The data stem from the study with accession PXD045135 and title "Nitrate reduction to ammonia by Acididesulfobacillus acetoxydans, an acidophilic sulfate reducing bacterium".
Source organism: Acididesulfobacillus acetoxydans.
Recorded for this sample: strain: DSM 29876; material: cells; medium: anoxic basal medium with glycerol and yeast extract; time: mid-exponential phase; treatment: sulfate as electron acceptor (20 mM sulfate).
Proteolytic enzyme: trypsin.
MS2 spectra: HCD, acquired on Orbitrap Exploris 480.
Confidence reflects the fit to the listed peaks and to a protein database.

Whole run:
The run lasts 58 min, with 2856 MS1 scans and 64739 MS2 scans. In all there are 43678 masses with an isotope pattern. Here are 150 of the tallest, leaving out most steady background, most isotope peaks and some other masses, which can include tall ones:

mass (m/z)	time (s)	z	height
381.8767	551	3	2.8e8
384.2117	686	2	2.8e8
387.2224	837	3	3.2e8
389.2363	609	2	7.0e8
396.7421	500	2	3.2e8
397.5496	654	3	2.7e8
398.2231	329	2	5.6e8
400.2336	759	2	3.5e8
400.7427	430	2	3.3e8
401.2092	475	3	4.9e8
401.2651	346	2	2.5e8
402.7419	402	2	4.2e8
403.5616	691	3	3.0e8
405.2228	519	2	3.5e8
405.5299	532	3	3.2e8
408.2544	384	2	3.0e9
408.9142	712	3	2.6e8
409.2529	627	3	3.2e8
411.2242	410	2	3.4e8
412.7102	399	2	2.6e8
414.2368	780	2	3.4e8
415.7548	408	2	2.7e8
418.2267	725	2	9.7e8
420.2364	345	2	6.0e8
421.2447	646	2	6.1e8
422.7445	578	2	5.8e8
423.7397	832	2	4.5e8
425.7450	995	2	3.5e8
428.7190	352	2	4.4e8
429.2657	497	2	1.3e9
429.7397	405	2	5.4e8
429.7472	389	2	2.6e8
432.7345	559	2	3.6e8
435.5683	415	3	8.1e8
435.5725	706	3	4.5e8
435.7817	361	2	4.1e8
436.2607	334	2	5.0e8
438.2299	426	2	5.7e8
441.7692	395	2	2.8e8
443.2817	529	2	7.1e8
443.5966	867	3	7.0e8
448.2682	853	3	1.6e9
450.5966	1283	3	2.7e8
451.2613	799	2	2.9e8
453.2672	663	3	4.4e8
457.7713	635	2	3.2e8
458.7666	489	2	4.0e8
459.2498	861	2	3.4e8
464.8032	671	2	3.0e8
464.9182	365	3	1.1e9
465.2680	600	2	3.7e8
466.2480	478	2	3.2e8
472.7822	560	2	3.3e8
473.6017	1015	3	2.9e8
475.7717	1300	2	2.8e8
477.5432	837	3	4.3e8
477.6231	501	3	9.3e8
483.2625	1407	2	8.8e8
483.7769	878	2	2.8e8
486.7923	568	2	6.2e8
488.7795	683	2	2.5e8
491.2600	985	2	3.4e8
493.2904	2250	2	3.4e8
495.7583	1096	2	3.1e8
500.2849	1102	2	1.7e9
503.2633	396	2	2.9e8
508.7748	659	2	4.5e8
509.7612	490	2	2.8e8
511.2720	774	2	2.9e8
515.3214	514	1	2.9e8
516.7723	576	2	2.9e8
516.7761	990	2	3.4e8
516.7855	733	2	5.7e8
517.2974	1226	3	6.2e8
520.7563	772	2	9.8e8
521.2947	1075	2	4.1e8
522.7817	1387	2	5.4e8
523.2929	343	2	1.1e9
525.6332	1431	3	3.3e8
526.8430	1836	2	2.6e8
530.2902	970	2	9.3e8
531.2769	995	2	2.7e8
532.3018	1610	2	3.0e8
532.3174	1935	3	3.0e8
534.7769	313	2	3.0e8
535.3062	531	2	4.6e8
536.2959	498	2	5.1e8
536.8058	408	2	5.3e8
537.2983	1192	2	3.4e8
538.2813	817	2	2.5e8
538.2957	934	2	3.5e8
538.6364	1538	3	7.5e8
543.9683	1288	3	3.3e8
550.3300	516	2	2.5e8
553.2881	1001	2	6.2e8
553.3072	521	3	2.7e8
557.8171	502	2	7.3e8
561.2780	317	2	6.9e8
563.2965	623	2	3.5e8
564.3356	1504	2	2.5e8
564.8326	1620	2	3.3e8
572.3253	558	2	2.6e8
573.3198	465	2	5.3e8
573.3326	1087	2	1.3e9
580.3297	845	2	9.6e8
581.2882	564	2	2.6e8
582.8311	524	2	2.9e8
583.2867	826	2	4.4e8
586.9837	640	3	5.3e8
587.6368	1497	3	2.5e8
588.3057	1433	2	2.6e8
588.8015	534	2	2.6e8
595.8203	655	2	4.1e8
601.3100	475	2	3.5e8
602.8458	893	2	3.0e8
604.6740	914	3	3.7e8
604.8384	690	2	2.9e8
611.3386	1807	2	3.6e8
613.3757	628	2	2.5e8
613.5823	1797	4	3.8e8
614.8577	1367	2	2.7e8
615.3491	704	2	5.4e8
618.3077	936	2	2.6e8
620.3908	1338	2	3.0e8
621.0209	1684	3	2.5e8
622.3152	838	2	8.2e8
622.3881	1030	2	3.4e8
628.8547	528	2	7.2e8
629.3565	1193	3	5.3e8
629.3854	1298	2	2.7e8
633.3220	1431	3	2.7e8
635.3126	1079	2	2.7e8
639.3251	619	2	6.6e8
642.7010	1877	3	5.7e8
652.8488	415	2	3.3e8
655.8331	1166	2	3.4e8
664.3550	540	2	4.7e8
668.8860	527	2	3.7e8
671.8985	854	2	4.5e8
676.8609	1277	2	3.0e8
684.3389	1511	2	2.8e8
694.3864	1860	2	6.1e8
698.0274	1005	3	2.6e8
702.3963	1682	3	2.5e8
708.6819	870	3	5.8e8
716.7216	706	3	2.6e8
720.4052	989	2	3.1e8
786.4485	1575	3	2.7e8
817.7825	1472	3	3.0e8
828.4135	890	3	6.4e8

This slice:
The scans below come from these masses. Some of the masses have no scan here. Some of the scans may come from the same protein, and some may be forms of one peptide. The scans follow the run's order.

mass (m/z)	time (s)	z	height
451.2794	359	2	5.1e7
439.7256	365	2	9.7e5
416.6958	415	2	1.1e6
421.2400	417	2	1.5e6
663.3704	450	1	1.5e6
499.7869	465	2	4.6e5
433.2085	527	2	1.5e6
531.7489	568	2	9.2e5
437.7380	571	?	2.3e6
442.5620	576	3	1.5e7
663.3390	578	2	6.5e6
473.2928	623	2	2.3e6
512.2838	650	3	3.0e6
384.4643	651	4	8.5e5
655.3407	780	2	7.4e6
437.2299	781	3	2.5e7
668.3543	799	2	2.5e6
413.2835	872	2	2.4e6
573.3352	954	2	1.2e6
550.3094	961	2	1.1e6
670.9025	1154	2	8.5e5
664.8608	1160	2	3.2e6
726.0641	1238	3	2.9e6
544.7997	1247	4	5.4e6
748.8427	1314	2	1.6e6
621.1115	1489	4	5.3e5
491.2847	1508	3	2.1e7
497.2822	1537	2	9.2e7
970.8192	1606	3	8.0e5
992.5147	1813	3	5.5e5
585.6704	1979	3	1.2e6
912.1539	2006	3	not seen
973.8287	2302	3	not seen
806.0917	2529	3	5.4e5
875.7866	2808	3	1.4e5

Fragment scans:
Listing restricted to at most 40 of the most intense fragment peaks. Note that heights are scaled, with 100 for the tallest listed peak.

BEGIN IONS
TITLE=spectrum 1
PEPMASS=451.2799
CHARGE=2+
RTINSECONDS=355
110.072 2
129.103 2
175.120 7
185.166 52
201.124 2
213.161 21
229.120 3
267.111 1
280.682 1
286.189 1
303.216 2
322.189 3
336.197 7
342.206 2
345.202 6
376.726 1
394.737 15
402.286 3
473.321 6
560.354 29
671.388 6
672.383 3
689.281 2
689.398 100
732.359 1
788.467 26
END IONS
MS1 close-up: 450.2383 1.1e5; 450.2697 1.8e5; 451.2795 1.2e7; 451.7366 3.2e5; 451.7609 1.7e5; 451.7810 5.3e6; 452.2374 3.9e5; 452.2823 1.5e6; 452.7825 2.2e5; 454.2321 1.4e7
Interpretation: IVESAVKR
ID confidence: very high
Protein: Beta-ketoacyl-[acyl-carrier-protein] synthase III (fabH, A0A8S0X6P8)
Ions assigned:
175.120	y1+
185.166	a2+
201.124	internal VE-CO
213.161	b2+
229.120	internal VE
280.682	y5++
286.189	y2-NH3+
303.216	y2+
336.197	y6-H2O++
342.206	b3+
345.202	y6++
394.737	y7++
402.286	y3+
473.321	y4+
560.354	y5+
671.388	y6-H2O+
689.398	y6+
788.467	y7+

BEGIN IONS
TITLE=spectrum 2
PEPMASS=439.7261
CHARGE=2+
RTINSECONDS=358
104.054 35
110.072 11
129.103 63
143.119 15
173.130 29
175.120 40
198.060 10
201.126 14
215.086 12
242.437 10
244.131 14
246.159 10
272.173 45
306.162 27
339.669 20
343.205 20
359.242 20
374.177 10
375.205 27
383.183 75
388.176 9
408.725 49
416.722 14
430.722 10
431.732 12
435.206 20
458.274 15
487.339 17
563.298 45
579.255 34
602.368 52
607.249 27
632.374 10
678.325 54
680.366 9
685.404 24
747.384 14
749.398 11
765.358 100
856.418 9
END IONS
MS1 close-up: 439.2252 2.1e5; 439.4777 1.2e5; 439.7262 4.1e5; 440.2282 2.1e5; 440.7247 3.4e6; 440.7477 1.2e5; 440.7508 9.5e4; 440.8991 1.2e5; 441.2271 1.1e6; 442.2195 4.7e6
Interpretation: LSDKEMR
ID confidence: very high
Protein: ABC transporter (DEACI_1385, A0A8S0XWI3)
Ions assigned:
104.054	imm. M
173.130	a2+
175.120	y1+
201.126	b2+
244.131	internal DK
306.162	y2+
339.669	y5++
374.177	y6-H2O++
383.183	y6++
430.722	parent-H2O++
435.206	y3+
563.298	y4+
678.325	y5+
765.358	y6+
Apparently also in the isolation window: MM(+15.99)DKIAR, charge 2, m/z 440.73; its peaks: y2+ 246.159, y3+ 359.242, y4+ 487.339, y5+ 602.368, y6+ 749.398

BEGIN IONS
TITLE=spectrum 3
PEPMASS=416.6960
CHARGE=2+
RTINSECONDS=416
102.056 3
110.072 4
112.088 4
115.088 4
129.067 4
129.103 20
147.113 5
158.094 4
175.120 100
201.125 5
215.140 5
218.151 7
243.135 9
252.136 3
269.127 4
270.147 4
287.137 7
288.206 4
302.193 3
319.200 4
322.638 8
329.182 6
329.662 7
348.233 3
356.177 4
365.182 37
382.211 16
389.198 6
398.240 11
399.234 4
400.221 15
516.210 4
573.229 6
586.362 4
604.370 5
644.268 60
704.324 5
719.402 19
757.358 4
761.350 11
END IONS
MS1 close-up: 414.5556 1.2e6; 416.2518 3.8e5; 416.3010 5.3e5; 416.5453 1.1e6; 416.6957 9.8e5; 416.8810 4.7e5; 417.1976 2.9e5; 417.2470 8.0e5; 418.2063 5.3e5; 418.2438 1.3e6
Interpretation: AGERDDLG
ID confidence: high
Protein: Methylenetetrahydrofolate--tRNA-(uracil-5-)-methyltransferase TrmFO (trmFO, A0A8S0X6I7)
Ions assigned:
102.056	imm. E
112.088	imm. R-NH3
129.067	b2+
322.638	b6++
516.210	internal ERDD
644.268	b6+
704.324	y6+
757.358	b7+
761.350	y7+

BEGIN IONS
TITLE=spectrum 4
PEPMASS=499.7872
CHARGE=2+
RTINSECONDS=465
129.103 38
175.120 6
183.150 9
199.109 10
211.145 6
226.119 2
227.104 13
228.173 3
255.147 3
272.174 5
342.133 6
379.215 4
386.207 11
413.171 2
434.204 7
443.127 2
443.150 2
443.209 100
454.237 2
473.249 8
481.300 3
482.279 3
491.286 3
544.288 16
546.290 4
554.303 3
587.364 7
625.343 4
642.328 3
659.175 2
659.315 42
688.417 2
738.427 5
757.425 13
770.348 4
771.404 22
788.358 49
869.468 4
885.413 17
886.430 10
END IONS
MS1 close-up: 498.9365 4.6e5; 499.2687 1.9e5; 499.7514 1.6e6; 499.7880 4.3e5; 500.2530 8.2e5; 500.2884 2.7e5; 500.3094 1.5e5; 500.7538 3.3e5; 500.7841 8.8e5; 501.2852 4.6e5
Interpretation: KVPQLDGNK
ID confidence: high
Protein: Ferredoxin hydrogenase (DEACI_0834, A0A8S0WEJ3)
Ions assigned:
129.103	y1-H2O+
211.145	b2-NH3+
228.173	b2+
386.207	y7++
546.290	y5+
738.427	b7+
771.404	y7+
Apparently also in the isolation window: LPEDASNPR, charge 2, m/z 499.75; its peaks: y1+ 175.120, y2+ 272.174, y4+ 473.249, y5+ 544.288, y6+ 659.315, y7+ 788.358, y8+ 885.413

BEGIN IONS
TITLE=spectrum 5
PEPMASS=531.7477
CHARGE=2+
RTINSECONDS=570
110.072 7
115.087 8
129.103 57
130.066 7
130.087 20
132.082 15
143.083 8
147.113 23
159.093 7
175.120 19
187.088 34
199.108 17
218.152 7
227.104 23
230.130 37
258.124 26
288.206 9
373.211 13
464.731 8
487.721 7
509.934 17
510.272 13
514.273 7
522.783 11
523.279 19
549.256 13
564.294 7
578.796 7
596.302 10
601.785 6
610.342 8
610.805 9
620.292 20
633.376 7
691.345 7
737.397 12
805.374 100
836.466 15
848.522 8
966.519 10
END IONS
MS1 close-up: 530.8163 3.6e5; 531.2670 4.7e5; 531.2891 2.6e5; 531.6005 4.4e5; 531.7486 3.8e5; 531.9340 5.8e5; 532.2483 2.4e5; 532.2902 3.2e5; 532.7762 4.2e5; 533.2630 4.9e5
Interpretation: AWGQASDEAK
ID confidence: very high
Protein: Transposase (DEACI_1239, A0A8S0X6D7)
Ions assigned:
129.103	y1-H2O+
130.087	y1-NH3+
147.113	y1+
159.093	imm. W
218.152	y2+
230.130	a2+
258.124	b2+
487.721	y9-NH3++
549.256	y5+
620.292	y6+
805.374	y8+

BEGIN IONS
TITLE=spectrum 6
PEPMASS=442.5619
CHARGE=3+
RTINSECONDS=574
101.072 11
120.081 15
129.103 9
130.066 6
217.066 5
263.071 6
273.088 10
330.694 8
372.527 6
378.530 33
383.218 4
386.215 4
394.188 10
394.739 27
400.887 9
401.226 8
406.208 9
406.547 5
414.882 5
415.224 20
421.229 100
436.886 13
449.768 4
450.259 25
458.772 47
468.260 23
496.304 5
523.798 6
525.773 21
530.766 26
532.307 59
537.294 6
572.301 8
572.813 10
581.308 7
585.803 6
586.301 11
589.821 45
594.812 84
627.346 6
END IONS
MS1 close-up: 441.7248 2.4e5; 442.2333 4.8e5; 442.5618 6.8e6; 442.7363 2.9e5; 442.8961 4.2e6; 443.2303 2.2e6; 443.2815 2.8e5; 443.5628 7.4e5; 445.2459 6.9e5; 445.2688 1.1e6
Interpretation: M(+15.99)DFQSRLERK
ID confidence: high
Protein: Ferredoxin hydrogenase (DEACI_0834, A0A8S0WEJ3)
Ions assigned:
101.072	imm. Q
120.081	imm. F
129.103	y1-H2O+
263.071	b2+
394.739	y6++
421.229	parent-CH4SO+++
436.886	parent-NH3+++
449.768	y7-H2O++
450.259	y7-NH3++
458.772	y7++
523.798	y8-NH3++
532.307	y8++
581.308	y9-NH3++
589.821	y9++

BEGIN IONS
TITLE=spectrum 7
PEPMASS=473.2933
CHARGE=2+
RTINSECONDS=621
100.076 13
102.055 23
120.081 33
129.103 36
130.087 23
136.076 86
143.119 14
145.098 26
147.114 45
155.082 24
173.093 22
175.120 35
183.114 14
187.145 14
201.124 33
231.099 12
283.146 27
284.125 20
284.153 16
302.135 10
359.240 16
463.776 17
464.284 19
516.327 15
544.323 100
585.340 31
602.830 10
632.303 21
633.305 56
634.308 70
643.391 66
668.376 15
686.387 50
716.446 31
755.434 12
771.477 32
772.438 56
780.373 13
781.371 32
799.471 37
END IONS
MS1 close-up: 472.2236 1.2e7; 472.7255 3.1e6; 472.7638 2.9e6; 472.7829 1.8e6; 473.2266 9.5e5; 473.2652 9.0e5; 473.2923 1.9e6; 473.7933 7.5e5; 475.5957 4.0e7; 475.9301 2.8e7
Interpretation: SRVLETLK
ID confidence: high
Protein: ABC transporter (DEACI_1385, A0A8S0XWI3)
Ions assigned:
102.055	imm. E
129.103	y1-H2O+
130.087	y1-NH3+
147.114	y1+
464.284	parent-H2O++
585.340	b5+
668.376	b6-H2O+
686.387	b6+
771.477	a7+
799.471	b7+

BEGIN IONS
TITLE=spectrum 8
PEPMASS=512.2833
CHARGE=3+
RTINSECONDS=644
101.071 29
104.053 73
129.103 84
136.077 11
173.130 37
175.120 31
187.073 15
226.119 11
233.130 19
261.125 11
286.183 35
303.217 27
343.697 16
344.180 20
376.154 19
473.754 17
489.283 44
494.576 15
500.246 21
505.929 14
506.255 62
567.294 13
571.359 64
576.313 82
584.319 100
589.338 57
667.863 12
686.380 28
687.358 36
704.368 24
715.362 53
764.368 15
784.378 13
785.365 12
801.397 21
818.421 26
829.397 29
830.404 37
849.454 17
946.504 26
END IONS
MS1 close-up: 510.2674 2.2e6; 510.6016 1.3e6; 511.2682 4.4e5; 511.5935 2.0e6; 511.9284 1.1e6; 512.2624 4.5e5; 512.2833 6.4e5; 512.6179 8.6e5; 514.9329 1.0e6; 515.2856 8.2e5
Interpretation: SLKPYPYDPQKAK
ID confidence: high
Protein: Glutathione-binding protein GsiB (DEACI_3785, A0A8S0X7J9)
Ions assigned:
101.071	imm. Q
129.103	y1-H2O+
136.077	imm. Y
173.130	a2+
286.183	y5++
343.697	b6++
376.154	internal PYD
473.754	y8++
571.359	y5+
589.338	b5+
667.863	y11++
849.454	b7+
946.504	y8+

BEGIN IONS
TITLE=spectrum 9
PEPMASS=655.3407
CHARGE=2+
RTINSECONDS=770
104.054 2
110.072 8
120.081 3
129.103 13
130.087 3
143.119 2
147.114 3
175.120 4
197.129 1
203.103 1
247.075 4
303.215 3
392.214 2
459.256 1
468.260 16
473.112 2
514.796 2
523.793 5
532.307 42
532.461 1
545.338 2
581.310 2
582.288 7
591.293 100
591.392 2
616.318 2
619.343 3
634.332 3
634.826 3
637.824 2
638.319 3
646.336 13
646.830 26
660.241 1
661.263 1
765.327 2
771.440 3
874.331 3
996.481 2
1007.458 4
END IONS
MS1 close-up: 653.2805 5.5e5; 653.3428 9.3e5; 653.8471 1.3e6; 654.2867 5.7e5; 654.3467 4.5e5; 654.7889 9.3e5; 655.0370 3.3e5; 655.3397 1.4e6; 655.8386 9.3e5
Interpretation: MDFQSRLERK
ID confidence: high
Protein: Ferredoxin hydrogenase (DEACI_0834, A0A8S0WEJ3)
Ions assigned:
104.054	imm. M
120.081	imm. F
129.103	y1-H2O+
130.087	y1-NH3+
147.114	y1+
247.075	b2+
303.215	y2+
523.793	y8-NH3++
532.307	y8++
545.338	y4+
581.310	y9-NH3++
582.288	b9++
646.336	parent-H2O++
646.830	parent-NH3++
765.327	b6+
771.440	y6-NH3+
1007.458	b8+

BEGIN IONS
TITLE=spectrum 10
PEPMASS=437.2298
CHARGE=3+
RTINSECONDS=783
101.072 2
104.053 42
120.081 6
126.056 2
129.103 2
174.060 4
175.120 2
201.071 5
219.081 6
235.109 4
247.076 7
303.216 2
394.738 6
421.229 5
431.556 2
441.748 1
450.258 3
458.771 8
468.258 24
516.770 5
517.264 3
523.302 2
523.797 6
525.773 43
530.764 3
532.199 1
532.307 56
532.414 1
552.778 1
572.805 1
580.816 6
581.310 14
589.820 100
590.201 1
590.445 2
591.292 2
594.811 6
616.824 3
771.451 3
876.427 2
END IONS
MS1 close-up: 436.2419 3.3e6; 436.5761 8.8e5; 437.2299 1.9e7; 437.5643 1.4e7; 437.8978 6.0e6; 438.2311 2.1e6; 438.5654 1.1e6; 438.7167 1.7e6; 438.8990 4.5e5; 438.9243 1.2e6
Same neutral mass as scan 9, at another charge and at about the same time. The peaks in common include that scan's b2+, y2+ and y8++.
Interpretation: MDFQSRLERK
ID confidence: very high
Protein: Ferredoxin hydrogenase (DEACI_0834, A0A8S0WEJ3)
Ions assigned:
101.072	imm. Q
104.053	imm. M
120.081	imm. F
129.103	y1-H2O+
219.081	a2+
247.076	b2+
303.216	y2+
394.738	y6++
431.556	parent-NH3+++
450.258	y7-NH3++
458.771	y7++
523.302	y8-H2O++
523.797	y8-NH3++
532.307	y8++
580.816	y9-H2O++
581.310	y9-NH3++
589.820	y9++
771.451	y6-NH3+

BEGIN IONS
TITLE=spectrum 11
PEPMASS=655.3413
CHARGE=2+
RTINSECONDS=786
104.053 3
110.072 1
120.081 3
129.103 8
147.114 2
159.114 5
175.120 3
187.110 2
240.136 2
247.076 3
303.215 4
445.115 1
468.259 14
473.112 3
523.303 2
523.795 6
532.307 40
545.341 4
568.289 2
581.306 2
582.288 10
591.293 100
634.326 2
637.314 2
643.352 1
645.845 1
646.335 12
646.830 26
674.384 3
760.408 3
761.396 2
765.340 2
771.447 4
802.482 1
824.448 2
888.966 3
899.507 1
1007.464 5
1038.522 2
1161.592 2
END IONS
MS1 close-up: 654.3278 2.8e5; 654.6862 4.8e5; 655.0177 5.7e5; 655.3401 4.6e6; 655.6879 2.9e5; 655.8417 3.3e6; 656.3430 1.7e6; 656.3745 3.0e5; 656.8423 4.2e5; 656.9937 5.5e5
Same neutral mass as scan 10, in a different charge state and at about the same time. Shared peaks include scan 10's b2+, y2+ and y8++.
Interpretation: MDFQSRLERK
ID confidence: high
Protein: Ferredoxin hydrogenase (DEACI_0834, A0A8S0WEJ3)
Ions assigned:
104.053	imm. M
120.081	imm. F
129.103	y1-H2O+
147.114	y1+
247.076	b2+
303.215	y2+
523.303	y8-H2O++
523.795	y8-NH3++
532.307	y8++
545.341	y4+
581.306	y9-NH3++
582.288	b9++
646.335	parent-H2O++
646.830	parent-NH3++
765.340	b6+
771.447	y6-NH3+
899.507	y7-NH3+
1007.464	b8+

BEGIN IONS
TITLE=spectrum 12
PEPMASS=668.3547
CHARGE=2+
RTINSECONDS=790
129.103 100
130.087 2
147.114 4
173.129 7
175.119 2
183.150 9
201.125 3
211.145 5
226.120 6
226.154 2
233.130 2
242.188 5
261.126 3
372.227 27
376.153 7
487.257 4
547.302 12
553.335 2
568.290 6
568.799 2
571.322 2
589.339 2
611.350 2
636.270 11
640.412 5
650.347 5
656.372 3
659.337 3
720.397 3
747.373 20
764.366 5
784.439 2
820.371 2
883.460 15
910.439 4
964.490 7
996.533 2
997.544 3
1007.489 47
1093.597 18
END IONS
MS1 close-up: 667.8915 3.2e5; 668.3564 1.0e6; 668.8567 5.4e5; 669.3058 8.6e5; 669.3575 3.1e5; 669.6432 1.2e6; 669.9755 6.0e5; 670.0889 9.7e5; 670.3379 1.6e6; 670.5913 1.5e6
Relative to scan 8, this peptide measures about 199.13 Da lighter. Recurring here: scan 8's b5+. Shifted by that mass, divided by the ion's charge: that scan's y5+ to 372.227 (y3+ here), y8+ to 747.373 (y6+ here), y11++ to 568.290 (y9++ here).
Interpretation: SLKPYPYDPQK
ID confidence: very high
Protein: Glutathione-binding protein GsiB (DEACI_3785, A0A8S0X7J9)
Ions assigned:
129.103	y1-H2O+
130.087	y1-NH3+
147.114	y1+
173.129	a2+
201.125	b2+
372.227	y3+
376.153	internal PYD
487.257	y4+
568.290	y9++
571.322	b5-H2O+
589.339	b5+
636.270	internal PYPYD
747.373	y6+
910.439	y7+
964.490	b8+
1007.489	y8+

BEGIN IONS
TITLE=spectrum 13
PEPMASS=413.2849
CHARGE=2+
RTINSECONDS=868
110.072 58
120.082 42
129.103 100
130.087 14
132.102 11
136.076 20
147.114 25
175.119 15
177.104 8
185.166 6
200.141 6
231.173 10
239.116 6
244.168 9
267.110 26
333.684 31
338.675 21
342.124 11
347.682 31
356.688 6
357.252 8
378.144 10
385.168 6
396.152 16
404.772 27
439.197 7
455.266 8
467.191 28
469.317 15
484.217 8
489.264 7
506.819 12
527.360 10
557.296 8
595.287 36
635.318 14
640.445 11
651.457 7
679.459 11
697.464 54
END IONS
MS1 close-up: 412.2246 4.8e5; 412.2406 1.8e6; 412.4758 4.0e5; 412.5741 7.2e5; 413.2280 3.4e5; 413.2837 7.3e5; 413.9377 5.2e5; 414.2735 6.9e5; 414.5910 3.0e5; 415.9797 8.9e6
Interpretation: KGLLGPLK
ID confidence: very high
Protein: Glutathione-binding protein GsiB (DEACI_3785, A0A8S0X7J9)
Ions assigned:
129.103	y1-H2O+
130.087	y1-NH3+
147.114	y1+
357.252	y3+
404.772	parent-NH3++
469.317	b5+
527.360	y5+
640.445	y6+
651.457	a7+
679.459	b7+
697.464	y7+

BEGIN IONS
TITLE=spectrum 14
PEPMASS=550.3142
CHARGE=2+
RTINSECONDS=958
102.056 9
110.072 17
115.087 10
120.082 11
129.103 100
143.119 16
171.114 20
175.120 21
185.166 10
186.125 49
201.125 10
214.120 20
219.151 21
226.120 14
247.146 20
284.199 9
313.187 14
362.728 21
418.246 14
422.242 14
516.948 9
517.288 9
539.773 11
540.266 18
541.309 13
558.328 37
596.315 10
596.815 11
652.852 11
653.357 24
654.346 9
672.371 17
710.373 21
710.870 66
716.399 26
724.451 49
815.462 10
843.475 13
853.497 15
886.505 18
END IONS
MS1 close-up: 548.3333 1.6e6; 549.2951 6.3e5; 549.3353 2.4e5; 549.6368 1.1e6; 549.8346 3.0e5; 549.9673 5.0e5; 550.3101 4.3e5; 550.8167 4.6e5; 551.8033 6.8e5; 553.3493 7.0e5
Interpretation: NVTLNPSKLN
ID confidence: low
Protein: Iron-sulfur cluster carrier protein (DEACI_1800, A0A8S0XWN6), if the peptide is right
Ions assigned:
186.125	a2+
214.120	b2+
313.187	internal PSK
541.309	parent-H2O++
558.328	y5+
654.346	y6-H2O+
672.371	y6+
886.505	y8+

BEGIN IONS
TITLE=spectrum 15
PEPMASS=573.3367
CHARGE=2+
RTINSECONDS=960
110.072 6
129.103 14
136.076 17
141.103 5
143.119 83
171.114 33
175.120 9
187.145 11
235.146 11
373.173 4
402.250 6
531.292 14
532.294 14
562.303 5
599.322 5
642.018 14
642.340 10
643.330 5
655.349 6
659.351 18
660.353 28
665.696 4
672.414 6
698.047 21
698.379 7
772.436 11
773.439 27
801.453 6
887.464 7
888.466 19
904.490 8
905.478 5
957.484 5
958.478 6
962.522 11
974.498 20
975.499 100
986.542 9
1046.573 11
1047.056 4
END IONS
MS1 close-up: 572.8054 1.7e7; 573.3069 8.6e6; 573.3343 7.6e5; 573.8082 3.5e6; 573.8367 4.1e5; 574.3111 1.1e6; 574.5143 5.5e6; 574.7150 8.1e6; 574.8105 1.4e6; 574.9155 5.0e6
Interpretation: KIAEYLPSPK
ID confidence: low
Protein: Transposase (DEACI_1239, A0A8S0X6D7), if the peptide is right
Ions assigned:
129.103	y1-H2O+
136.076	imm. Y
887.464	y8-NH3+
904.490	y8+
Apparently also in the isolation window: AVSDLQENLR, charge 2, m/z 572.81; its peaks: b2+ 171.114, y1+ 175.120, b4+ 373.173, y4+ 531.292, y5+ 659.351, y6+ 772.436

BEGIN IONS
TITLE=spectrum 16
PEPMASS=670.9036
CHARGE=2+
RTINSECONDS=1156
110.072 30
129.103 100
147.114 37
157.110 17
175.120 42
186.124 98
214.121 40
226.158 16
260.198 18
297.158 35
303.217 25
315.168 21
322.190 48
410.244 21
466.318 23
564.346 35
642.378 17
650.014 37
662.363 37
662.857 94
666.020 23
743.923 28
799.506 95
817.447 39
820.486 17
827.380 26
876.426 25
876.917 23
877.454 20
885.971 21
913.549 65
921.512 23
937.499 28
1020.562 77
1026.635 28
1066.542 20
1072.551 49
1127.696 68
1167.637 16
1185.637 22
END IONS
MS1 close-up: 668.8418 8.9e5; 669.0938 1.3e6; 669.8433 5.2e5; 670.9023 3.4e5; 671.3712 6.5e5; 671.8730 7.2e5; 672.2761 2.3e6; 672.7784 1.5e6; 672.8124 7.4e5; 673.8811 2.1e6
Interpretation: NVTLNPSKLNLK
ID confidence: very high
Protein: Iron-sulfur cluster carrier protein (DEACI_1800, A0A8S0XWN6)
Ions assigned:
129.103	y1-H2O+
147.114	y1+
186.124	a2+
214.121	b2+
260.198	y2+
297.158	b3-H2O+
315.168	b3+
410.244	b4-H2O+
564.346	y10++
799.506	y7+
913.549	y8+
1026.635	y9+
1127.696	y10+
Apparently also in the isolation window: RLPVPQEAEFR, charge 2, m/z 671.37; its peaks: y1+ 175.120, y2+ 322.190, b4+ 466.318, y7+ 876.426, y9+ 1072.551, y10+ 1185.637

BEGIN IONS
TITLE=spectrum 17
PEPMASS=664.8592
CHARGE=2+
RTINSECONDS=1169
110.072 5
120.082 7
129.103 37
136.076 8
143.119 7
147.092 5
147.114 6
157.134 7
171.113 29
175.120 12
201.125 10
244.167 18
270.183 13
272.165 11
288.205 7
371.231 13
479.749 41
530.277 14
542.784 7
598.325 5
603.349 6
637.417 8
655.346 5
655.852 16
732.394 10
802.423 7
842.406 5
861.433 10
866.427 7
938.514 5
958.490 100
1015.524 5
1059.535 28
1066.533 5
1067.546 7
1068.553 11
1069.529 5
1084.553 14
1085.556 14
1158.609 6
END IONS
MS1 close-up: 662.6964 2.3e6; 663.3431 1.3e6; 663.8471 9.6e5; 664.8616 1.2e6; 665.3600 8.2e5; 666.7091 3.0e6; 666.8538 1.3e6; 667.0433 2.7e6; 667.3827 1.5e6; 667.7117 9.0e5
Interpretation: VAVTPEESVEIR
ID confidence: very high
Protein: Stage 0 sporulation protein A homolog (DEACI_0177, A0A8S0XCW3)
Ions assigned:
143.119	a2+
171.113	b2+
175.120	y1+
201.125	internal VT
270.183	b3+
288.205	y2+
371.231	b4+
479.749	y8++
530.277	y9++
603.349	y5+
655.852	parent-H2O++
732.394	y6+
861.433	y7+
958.490	y8+
1059.535	y9+
1158.609	y10+

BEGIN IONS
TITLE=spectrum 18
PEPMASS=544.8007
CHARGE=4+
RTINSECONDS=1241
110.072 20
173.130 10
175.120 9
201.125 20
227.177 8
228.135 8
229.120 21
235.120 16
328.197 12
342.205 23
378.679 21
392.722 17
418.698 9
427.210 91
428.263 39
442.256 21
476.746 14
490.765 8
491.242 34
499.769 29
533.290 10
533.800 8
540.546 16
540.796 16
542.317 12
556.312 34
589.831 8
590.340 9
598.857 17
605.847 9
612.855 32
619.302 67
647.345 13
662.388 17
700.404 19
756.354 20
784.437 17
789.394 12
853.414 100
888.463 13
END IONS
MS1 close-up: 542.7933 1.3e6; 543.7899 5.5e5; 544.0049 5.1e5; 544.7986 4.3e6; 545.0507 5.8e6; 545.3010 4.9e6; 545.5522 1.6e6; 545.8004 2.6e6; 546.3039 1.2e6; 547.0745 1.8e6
Interpretation: AGLRKEEVDLLVPHQANMR
ID confidence: very high
Protein: Beta-ketoacyl-[acyl-carrier-protein] synthase III (fabH, A0A8S0X6P8)
Ions assigned:
110.072	imm. H
175.120	y1+
201.125	internal EV-CO
227.177	internal LL
229.120	internal EV
235.120	internal PH
328.197	b6++
342.205	internal DLL
392.722	b7++
418.698	y7-NH3++
427.210	y7++
442.256	b8++
476.746	y8++
490.765	b9-H2O++
491.242	y4+
499.769	b9++
533.290	y9++
540.546	parent-NH3++++
540.796	parent-NH3++++ isotope
556.312	b10++
589.831	y10++
612.855	b11++
619.302	y5+
647.345	y11++
662.388	b12++
756.354	y6+
784.437	b7+
853.414	y7+

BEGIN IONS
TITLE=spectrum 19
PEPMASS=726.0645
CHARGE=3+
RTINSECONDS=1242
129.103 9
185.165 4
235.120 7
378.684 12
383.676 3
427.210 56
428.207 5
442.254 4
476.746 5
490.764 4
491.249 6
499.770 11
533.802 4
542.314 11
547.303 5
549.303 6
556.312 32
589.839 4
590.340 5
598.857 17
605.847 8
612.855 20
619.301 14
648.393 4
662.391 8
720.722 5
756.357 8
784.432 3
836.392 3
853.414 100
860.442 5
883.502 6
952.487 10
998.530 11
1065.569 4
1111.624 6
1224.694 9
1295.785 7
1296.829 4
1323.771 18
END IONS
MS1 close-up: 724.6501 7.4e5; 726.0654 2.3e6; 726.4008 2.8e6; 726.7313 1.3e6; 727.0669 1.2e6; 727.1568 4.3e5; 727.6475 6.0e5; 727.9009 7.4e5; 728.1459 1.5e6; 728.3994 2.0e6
The same neutral mass as scan 18, at another charge and at about the same time. Recurring here: scan 18's b10++, b11++, b12++, y5+, y6+, y7+, y7++ and y8++.
Interpretation: AGLRKEEVDLLVPHQANMR
ID confidence: very high
Protein: Beta-ketoacyl-[acyl-carrier-protein] synthase III (fabH, A0A8S0X6P8)
Ions assigned:
235.120	internal PH
378.684	y6++
427.210	y7++
442.254	b8++
476.746	y8++
490.764	b9-H2O++
499.770	b9++
547.303	b10-H2O++
556.312	b10++
612.855	b11++
619.301	y5+
662.391	b12++
756.357	y6+
784.432	b7+
836.392	y7-NH3+
853.414	y7+
883.502	b8+
952.487	y8+
998.530	b9+
1065.569	y9+
1111.624	b10+
1224.694	b11+
1323.771	b12+

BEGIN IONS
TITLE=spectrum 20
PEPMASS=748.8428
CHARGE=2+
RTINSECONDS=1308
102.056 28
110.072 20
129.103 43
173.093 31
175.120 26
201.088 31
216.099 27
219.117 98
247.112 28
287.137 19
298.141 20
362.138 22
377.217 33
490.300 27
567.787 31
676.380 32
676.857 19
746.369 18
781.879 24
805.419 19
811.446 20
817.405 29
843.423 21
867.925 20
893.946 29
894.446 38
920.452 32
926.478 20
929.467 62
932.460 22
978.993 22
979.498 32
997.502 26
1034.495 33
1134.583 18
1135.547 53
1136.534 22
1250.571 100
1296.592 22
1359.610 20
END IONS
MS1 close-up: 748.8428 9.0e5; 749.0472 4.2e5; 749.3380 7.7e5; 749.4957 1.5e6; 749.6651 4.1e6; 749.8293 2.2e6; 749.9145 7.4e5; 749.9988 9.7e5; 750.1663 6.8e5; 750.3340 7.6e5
Interpretation: M(+15.99)VDTNDEWITTR
ID confidence: very high
Protein: Beta-ketoacyl-[acyl-carrier-protein] synthase III (fabH, A0A8S0X6P8)
Ions assigned:
102.056	imm. E
175.120	y1+
216.099	internal TN
219.117	a2+
247.112	b2+
298.141	b3-CH4SO+
362.138	b3+
377.217	y3+
490.300	y4+
676.380	y5+
805.419	y6+
920.452	y7+
1034.495	y8+
1135.547	y9+
1250.571	y10+

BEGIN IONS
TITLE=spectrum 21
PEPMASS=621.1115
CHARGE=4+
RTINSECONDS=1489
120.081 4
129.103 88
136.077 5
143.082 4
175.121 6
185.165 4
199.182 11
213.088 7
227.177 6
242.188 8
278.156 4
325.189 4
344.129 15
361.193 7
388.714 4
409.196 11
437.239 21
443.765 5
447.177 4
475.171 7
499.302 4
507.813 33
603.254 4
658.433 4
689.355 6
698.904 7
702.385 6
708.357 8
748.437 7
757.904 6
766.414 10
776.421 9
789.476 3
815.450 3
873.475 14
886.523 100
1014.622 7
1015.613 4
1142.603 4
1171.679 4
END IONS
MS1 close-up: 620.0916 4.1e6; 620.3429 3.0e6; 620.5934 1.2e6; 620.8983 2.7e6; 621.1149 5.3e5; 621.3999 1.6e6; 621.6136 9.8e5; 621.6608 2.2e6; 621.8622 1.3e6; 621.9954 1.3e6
Interpretation: IFGVKDKANVVPAGVIPPTSSSGIK
ID confidence: high
Protein: Iron-sulfur cluster carrier protein (DEACI_1800, A0A8S0XWN6)
Ions assigned:
120.081	imm. F
129.103	y1-H2O+
242.188	y2-H2O+
325.189	b9+++
388.714	y8++
437.239	y9++
499.302	b15+++
698.904	b14++
748.437	b15++
776.421	y8+
873.475	y9+
1171.679	b11+

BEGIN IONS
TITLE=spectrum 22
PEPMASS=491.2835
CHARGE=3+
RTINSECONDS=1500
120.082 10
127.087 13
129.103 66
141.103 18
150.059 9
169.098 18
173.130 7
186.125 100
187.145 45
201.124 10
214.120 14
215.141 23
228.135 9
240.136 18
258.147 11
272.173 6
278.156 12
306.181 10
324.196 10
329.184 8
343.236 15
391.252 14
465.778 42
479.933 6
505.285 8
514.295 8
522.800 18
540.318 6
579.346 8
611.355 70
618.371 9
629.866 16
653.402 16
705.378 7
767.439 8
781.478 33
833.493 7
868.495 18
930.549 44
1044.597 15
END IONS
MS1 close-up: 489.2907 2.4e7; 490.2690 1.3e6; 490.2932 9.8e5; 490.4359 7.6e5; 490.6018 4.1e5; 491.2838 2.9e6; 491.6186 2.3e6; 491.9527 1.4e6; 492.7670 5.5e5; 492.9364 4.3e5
Compared with scan 16, this peptide measures about 131.04 Da heavier. Recurring here: scan 16's b2+. Shifted by that mass, divided by the ion's charge: scan 16's y1+ to 278.156 (y2+ here), y7+ to 930.549 (y8+ here), y8+ to 1044.597 (y9+ here), y10++ to 629.866 (y11++ here).
Interpretation: NVTLNPSKLNLKM
ID confidence: very high
Protein: Iron-sulfur cluster carrier protein (DEACI_1800, A0A8S0XWN6)
Ions assigned:
150.059	y1+
186.125	a2+
214.120	b2+
278.156	y2+
329.184	internal TLN
465.778	y8++
505.285	y4+
514.295	y9-NH3++
522.800	y9++
540.318	internal PSKLN
579.346	y10++
618.371	y5+
629.866	y11++
653.402	internal PSKLNL
833.493	y7+
930.549	y8+
1044.597	y9+

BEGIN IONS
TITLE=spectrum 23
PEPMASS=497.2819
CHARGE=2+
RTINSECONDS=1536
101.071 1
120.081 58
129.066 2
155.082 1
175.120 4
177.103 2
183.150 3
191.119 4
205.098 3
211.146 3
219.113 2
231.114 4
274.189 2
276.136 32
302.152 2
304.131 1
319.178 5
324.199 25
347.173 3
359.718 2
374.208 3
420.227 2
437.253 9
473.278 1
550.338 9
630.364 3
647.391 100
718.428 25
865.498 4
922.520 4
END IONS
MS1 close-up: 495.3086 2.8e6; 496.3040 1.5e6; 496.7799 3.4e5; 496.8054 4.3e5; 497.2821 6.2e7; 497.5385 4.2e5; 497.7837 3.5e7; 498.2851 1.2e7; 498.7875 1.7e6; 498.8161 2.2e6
Interpretation: AGFAPLYVR
ID confidence: very high
Protein: Ferredoxin hydrogenase (DEACI_0834, A0A8S0WEJ3)
Ions assigned:
101.071	a2+
120.081	imm. F
129.066	b2+
175.120	y1+
177.103	internal GF-CO
183.150	internal PL-CO
191.119	internal FA-CO
205.098	internal GF
211.146	internal PL
219.113	internal FA
274.189	y2+
276.136	b3+
319.178	a4+
324.199	y5++
347.173	b4+
359.718	y6++
374.208	internal PLY
420.227	y3-NH3+
437.253	y3+
473.278	internal PLYV
550.338	y4+
630.364	y5-NH3+
647.391	y5+
718.428	y6+
865.498	y7+
922.520	y8+

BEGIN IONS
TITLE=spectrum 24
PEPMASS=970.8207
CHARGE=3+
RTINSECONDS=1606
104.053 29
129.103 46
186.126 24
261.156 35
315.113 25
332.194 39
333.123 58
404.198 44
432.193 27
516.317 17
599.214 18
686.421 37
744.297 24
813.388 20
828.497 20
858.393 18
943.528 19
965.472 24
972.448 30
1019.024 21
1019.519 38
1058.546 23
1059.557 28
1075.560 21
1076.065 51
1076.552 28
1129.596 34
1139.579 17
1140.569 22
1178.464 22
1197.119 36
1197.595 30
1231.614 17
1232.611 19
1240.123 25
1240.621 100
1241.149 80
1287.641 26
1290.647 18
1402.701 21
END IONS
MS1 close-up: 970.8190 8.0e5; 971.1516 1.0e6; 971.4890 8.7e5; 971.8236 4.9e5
Interpretation: MSNVSNQLSSGYKINSAADDAAGLAIANK
ID confidence: very high
Protein: Flagellin (DEACI_2053, A0A8S0Y4S5)
Ions assigned:
104.053	imm. M
129.103	y1-H2O+
261.156	y2+
315.113	b3-H2O+
332.194	y3+
333.123	b3+
404.198	a4+
432.193	b4+
516.317	y5+
686.421	y7+
744.297	b7-NH3+
828.497	y9+
943.528	y10+
1019.024	y21++
1019.519	y21++ isotope
1058.546	y11+
1059.557	y11+ isotope
1075.560	y22++
1076.065	y22++ isotope
1129.596	y12+
1139.579	y23++
1231.614	y25-NH3++
1240.123	y25++
1287.641	y14+

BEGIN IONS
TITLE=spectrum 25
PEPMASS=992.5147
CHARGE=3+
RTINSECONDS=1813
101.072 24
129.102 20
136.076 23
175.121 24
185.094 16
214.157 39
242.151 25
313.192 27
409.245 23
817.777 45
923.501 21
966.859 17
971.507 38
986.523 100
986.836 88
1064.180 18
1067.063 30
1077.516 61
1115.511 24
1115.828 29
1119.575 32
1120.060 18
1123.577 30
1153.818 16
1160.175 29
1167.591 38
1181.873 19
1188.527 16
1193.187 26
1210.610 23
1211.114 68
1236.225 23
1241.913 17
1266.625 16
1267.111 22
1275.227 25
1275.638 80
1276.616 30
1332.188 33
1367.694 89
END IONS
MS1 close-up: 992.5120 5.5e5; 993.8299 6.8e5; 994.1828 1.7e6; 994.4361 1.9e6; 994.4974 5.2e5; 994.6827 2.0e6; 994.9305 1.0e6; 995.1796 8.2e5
Interpretation: QLAIESSNGTETGSDRTQ(+0.98)IVTELQQLR
ID confidence: very low
Could also be: QLAIESSNGTETGSDRTQIVTELQQ(+0.98)LR, very low; QLAIESSNGTETGSDRTQIVTELQ(+0.98)QLR, very low
Too few site-determining ions to place the modification firmly.
Protein: Flagellin (DEACI_2053, A0A8S0Y4S5)
Ions assigned (best match):
101.072	a1+
175.121	y1+
214.157	a2+
242.151	b2+
313.192	b3+
409.245	b4-NH3+
923.501	y16++
986.523	parent-H2O+++
986.836	parent-NH3+++
1067.063	y19++
1167.591	y21++
1211.114	y22++
1266.625	y23-H2O++
1267.111	y23-NH3++
1275.638	y23++
1332.188	y24++
1367.694	y25++

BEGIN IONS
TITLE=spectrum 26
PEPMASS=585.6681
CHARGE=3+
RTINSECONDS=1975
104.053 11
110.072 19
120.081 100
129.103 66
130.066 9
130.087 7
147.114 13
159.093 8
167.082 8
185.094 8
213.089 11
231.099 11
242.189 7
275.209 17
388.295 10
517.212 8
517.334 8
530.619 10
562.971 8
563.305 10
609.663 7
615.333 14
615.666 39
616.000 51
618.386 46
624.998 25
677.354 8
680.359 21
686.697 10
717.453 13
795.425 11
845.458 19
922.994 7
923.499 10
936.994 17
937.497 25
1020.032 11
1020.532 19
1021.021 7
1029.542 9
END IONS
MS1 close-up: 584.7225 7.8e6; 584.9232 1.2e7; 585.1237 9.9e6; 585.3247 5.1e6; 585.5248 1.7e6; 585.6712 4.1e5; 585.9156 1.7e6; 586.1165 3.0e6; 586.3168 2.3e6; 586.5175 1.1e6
Interpretation: AVAAATAALGLPAIYEPR
ID confidence: low
Could also be: LNDADNVAVALRDLKK, very low
More than one sequence is compatible with the scan.
Protein: Ferredoxin hydrogenase (DEACI_0834, A0A8S0WEJ3), if the peptide is right
Ions assigned (best match):
677.354	y5+
845.458	y7+

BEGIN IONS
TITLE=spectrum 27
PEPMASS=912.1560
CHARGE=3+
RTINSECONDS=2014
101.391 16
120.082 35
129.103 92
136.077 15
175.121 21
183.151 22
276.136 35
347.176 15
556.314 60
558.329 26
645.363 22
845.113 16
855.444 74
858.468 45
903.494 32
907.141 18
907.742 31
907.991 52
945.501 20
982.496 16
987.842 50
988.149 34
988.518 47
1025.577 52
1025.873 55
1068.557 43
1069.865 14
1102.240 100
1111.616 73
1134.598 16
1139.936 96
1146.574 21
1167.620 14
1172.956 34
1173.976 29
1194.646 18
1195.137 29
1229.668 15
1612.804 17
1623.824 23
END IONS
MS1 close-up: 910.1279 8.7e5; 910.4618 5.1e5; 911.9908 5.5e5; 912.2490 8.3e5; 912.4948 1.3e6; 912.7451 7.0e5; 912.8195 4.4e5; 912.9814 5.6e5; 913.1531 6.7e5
Compared with scan 23, this peptide measures about 1740.90 Da heavier. Recurring here: scan 23's b3+ and b4+. Shifted by that mass, divided by the ion's charge: scan 23's y5++ to 1194.646 (y24++ here).
Interpretation: AGFAPLYVRTDTMSLPGVGGVSPGTVGK
ID confidence: low
Protein: Ferredoxin hydrogenase (DEACI_0834, A0A8S0WEJ3), if the peptide is right
Ions assigned:
120.082	imm. F
129.103	y1-H2O+
136.077	imm. Y
276.136	b3+
347.176	b4+
556.314	y13++
558.329	y6+
645.363	y7+
858.468	y10+
1111.616	y13+
1194.646	y24++
1623.824	b15+

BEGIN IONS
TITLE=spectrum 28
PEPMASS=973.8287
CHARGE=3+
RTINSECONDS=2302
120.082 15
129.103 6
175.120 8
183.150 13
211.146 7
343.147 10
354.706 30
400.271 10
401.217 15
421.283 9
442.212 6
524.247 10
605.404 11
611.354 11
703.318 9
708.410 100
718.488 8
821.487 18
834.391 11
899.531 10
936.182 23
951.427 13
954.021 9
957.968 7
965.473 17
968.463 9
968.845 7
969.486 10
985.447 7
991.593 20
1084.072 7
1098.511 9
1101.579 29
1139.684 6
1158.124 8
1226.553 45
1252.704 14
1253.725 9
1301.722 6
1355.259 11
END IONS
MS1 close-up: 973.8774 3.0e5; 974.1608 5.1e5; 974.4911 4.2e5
Interpretation: HLEGSPSQDFQPMNVNFGLLPPLPER
ID confidence: high
Protein: Methylenetetrahydrofolate--tRNA-(uracil-5-)-methyltransferase TrmFO (trmFO, A0A8S0X6I7)
Ions assigned:
120.082	imm. F
175.120	y1+
183.150	internal LP-CO
211.146	internal LP
343.147	internal PMN
354.706	y6++
401.217	y3+
421.283	internal LLPP
442.212	internal PMNV
524.247	b5+
611.354	y5+
708.410	y6+
821.487	y7+
834.391	b15++
951.427	b9+
991.593	y9+
1226.553	b11+
1252.704	y11+

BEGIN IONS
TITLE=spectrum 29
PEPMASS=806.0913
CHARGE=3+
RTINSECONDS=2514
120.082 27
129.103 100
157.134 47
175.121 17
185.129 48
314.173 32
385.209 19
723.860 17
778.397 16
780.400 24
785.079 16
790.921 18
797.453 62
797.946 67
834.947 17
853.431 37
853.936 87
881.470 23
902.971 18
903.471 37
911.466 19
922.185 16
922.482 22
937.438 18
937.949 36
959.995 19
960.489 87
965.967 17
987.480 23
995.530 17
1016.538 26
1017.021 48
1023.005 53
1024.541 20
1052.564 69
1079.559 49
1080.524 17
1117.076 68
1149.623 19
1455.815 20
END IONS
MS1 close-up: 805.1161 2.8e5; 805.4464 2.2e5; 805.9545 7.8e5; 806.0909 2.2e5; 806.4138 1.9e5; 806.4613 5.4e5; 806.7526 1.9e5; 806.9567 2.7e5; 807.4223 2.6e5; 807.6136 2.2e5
Interpretation: ALEALNVFLAESGLRAGERDDLG
ID confidence: high
Protein: Methylenetetrahydrofolate--tRNA-(uracil-5-)-methyltransferase TrmFO (trmFO, A0A8S0X6I7)
Ions assigned:
120.082	imm. F
157.134	a2+
185.129	b2+
314.173	b3+
385.209	b4+
853.431	y16++
902.971	y17++
903.471	y17++ isotope
959.995	y18++
1016.538	y19++

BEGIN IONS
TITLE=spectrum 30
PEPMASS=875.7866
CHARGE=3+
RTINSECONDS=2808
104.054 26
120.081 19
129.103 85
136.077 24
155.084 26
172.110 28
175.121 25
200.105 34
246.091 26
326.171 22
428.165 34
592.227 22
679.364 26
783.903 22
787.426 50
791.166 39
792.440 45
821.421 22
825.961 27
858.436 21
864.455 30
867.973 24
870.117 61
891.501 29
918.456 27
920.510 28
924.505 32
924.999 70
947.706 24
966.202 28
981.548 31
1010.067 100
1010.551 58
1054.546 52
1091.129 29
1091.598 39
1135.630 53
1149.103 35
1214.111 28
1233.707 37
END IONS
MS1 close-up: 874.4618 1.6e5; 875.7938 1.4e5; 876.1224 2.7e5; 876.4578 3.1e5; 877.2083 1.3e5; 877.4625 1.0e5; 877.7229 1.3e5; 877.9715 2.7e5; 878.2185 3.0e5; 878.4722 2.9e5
Interpretation: QAMNYGINMQQIVDKVLNGYAVR
ID confidence: high
Protein: Glutathione-binding protein GsiB (DEACI_3785, A0A8S0X7J9)
Ions assigned:
104.054	imm. M
136.077	imm. Y
172.110	a2+
175.121	y1+
200.105	b2+
428.165	b4-NH3+
679.364	y6+
792.440	y7+
870.117	parent-NH3+++
891.501	y8+
924.505	y16++
924.999	y16++ isotope
1233.707	y11+

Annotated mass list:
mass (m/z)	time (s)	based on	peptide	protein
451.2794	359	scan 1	IVESAVKR	fabH
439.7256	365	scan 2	LSDKEMR	ABC transporter (A0A8S0XWI3)
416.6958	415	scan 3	AGERDDLG	trmFO
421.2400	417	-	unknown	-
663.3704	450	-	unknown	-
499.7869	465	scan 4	KVPQLDGNK	Ferredoxin hydrogenase (A0A8S0WEJ3)
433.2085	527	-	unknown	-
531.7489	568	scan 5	AWGQASDEAK	Transposase (A0A8S0X6D7)
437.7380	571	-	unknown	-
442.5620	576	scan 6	M(+15.99)DFQSRLERK	Ferredoxin hydrogenase (A0A8S0WEJ3)
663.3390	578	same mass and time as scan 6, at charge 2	M(+15.99)DFQSRLERK	Ferredoxin hydrogenase (A0A8S0WEJ3)
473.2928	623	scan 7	SRVLETLK	ABC transporter (A0A8S0XWI3)
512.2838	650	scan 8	SLKPYPYDPQKAK	Glutathione-binding protein GsiB (A0A8S0X7J9)
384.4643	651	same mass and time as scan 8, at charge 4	SLKPYPYDPQKAK	Glutathione-binding protein GsiB (A0A8S0X7J9)
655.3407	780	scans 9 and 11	MDFQSRLERK	Ferredoxin hydrogenase (A0A8S0WEJ3)
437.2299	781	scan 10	MDFQSRLERK	Ferredoxin hydrogenase (A0A8S0WEJ3)
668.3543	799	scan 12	SLKPYPYDPQK	Glutathione-binding protein GsiB (A0A8S0X7J9)
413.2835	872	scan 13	KGLLGPLK	Glutathione-binding protein GsiB (A0A8S0X7J9)
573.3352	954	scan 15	KIAEYLPSPK (uncertain)	Transposase (A0A8S0X6D7), if the peptide is right
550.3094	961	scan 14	NVTLNPSKLN (uncertain)	Iron-sulfur cluster carrier protein (A0A8S0XWN6), if the peptide is right
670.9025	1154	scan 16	NVTLNPSKLNLK	Iron-sulfur cluster carrier protein (A0A8S0XWN6)
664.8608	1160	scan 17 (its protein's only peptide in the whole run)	VAVTPEESVEIR	Stage 0 sporulation protein A homolog (A0A8S0XCW3) (rests on one peptide)
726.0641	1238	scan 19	AGLRKEEVDLLVPHQANMR	fabH
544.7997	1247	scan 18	AGLRKEEVDLLVPHQANMR	fabH
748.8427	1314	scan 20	M(+15.99)VDTNDEWITTR	fabH
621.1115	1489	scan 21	IFGVKDKANVVPAGVIPPTSSSGIK	Iron-sulfur cluster carrier protein (A0A8S0XWN6)
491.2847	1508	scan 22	NVTLNPSKLNLKM	Iron-sulfur cluster carrier protein (A0A8S0XWN6)
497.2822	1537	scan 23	AGFAPLYVR	Ferredoxin hydrogenase (A0A8S0WEJ3)
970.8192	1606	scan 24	MSNVSNQLSSGYKINSAADDAAGLAIANK	Flagellin (A0A8S0Y4S5)
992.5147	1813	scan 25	QLAIESSNGTETGSDRTQ(+0.98)IVTELQQLR (site uncertain)	Flagellin (A0A8S0Y4S5)
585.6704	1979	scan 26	AVAAATAALGLPAIYEPR (uncertain)	Ferredoxin hydrogenase (A0A8S0WEJ3), if the peptide is right
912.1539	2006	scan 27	AGFAPLYVRTDTMSLPGVGGVSPGTVGK (uncertain)	Ferredoxin hydrogenase (A0A8S0WEJ3), if the peptide is right
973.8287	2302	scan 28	HLEGSPSQDFQPMNVNFGLLPPLPER	trmFO
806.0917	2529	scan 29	ALEALNVFLAESGLRAGERDDLG	trmFO
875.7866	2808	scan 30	QAMNYGINMQQIVDKVLNGYAVR	Glutathione-binding protein GsiB (A0A8S0X7J9)

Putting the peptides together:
- Scans 1, 18, 19 and 20: 3 peptides of Beta-ketoacyl-[acyl-carrier-protein] synthase III (fabH, A0A8S0X6P8). These scans cover residues 26-37 and 240-266 of its 333 residues.
- Scans 2 and 7: 2 peptides of ABC transporter (DEACI_1385, A0A8S0XWI3). These scans cover residues 81-87 and 132-139 of its 338 residues.
- Scans 3, 28 and 29: 3 peptides of Methylenetetrahydrofolate--tRNA-(uracil-5-)-methyltransferase TrmFO (trmFO, A0A8S0X6I7). These scans cover residues 382-407 and 422-444 of its 444 residues.
- Scans 4, 6, 9, 10, 11 and 23: 3 peptides of Ferredoxin hydrogenase (DEACI_0834, A0A8S0WEJ3). These scans cover residues 1-10, 205-213 and 303-311 of its 373 residues. Scans 26 and 27 may belong here too.
- Scans 8, 12, 13 and 30: 4 peptides of Glutathione-binding protein GsiB (DEACI_3785, A0A8S0X7J9). These scans cover residues 230-237, 397-419 and 434-446 of its 613 residues.
- Scans 16, 21 and 22: 3 peptides of Iron-sulfur cluster carrier protein (DEACI_1800, A0A8S0XWN6). These scans cover residues 80-104 and 276-288 of its 288 residues. Scan 14 may belong here too.
- Scans 24 and 25: 2 peptides of Flagellin (DEACI_2053, A0A8S0Y4S5). These scans cover residues 25-53 and 94-120 of its 285 residues.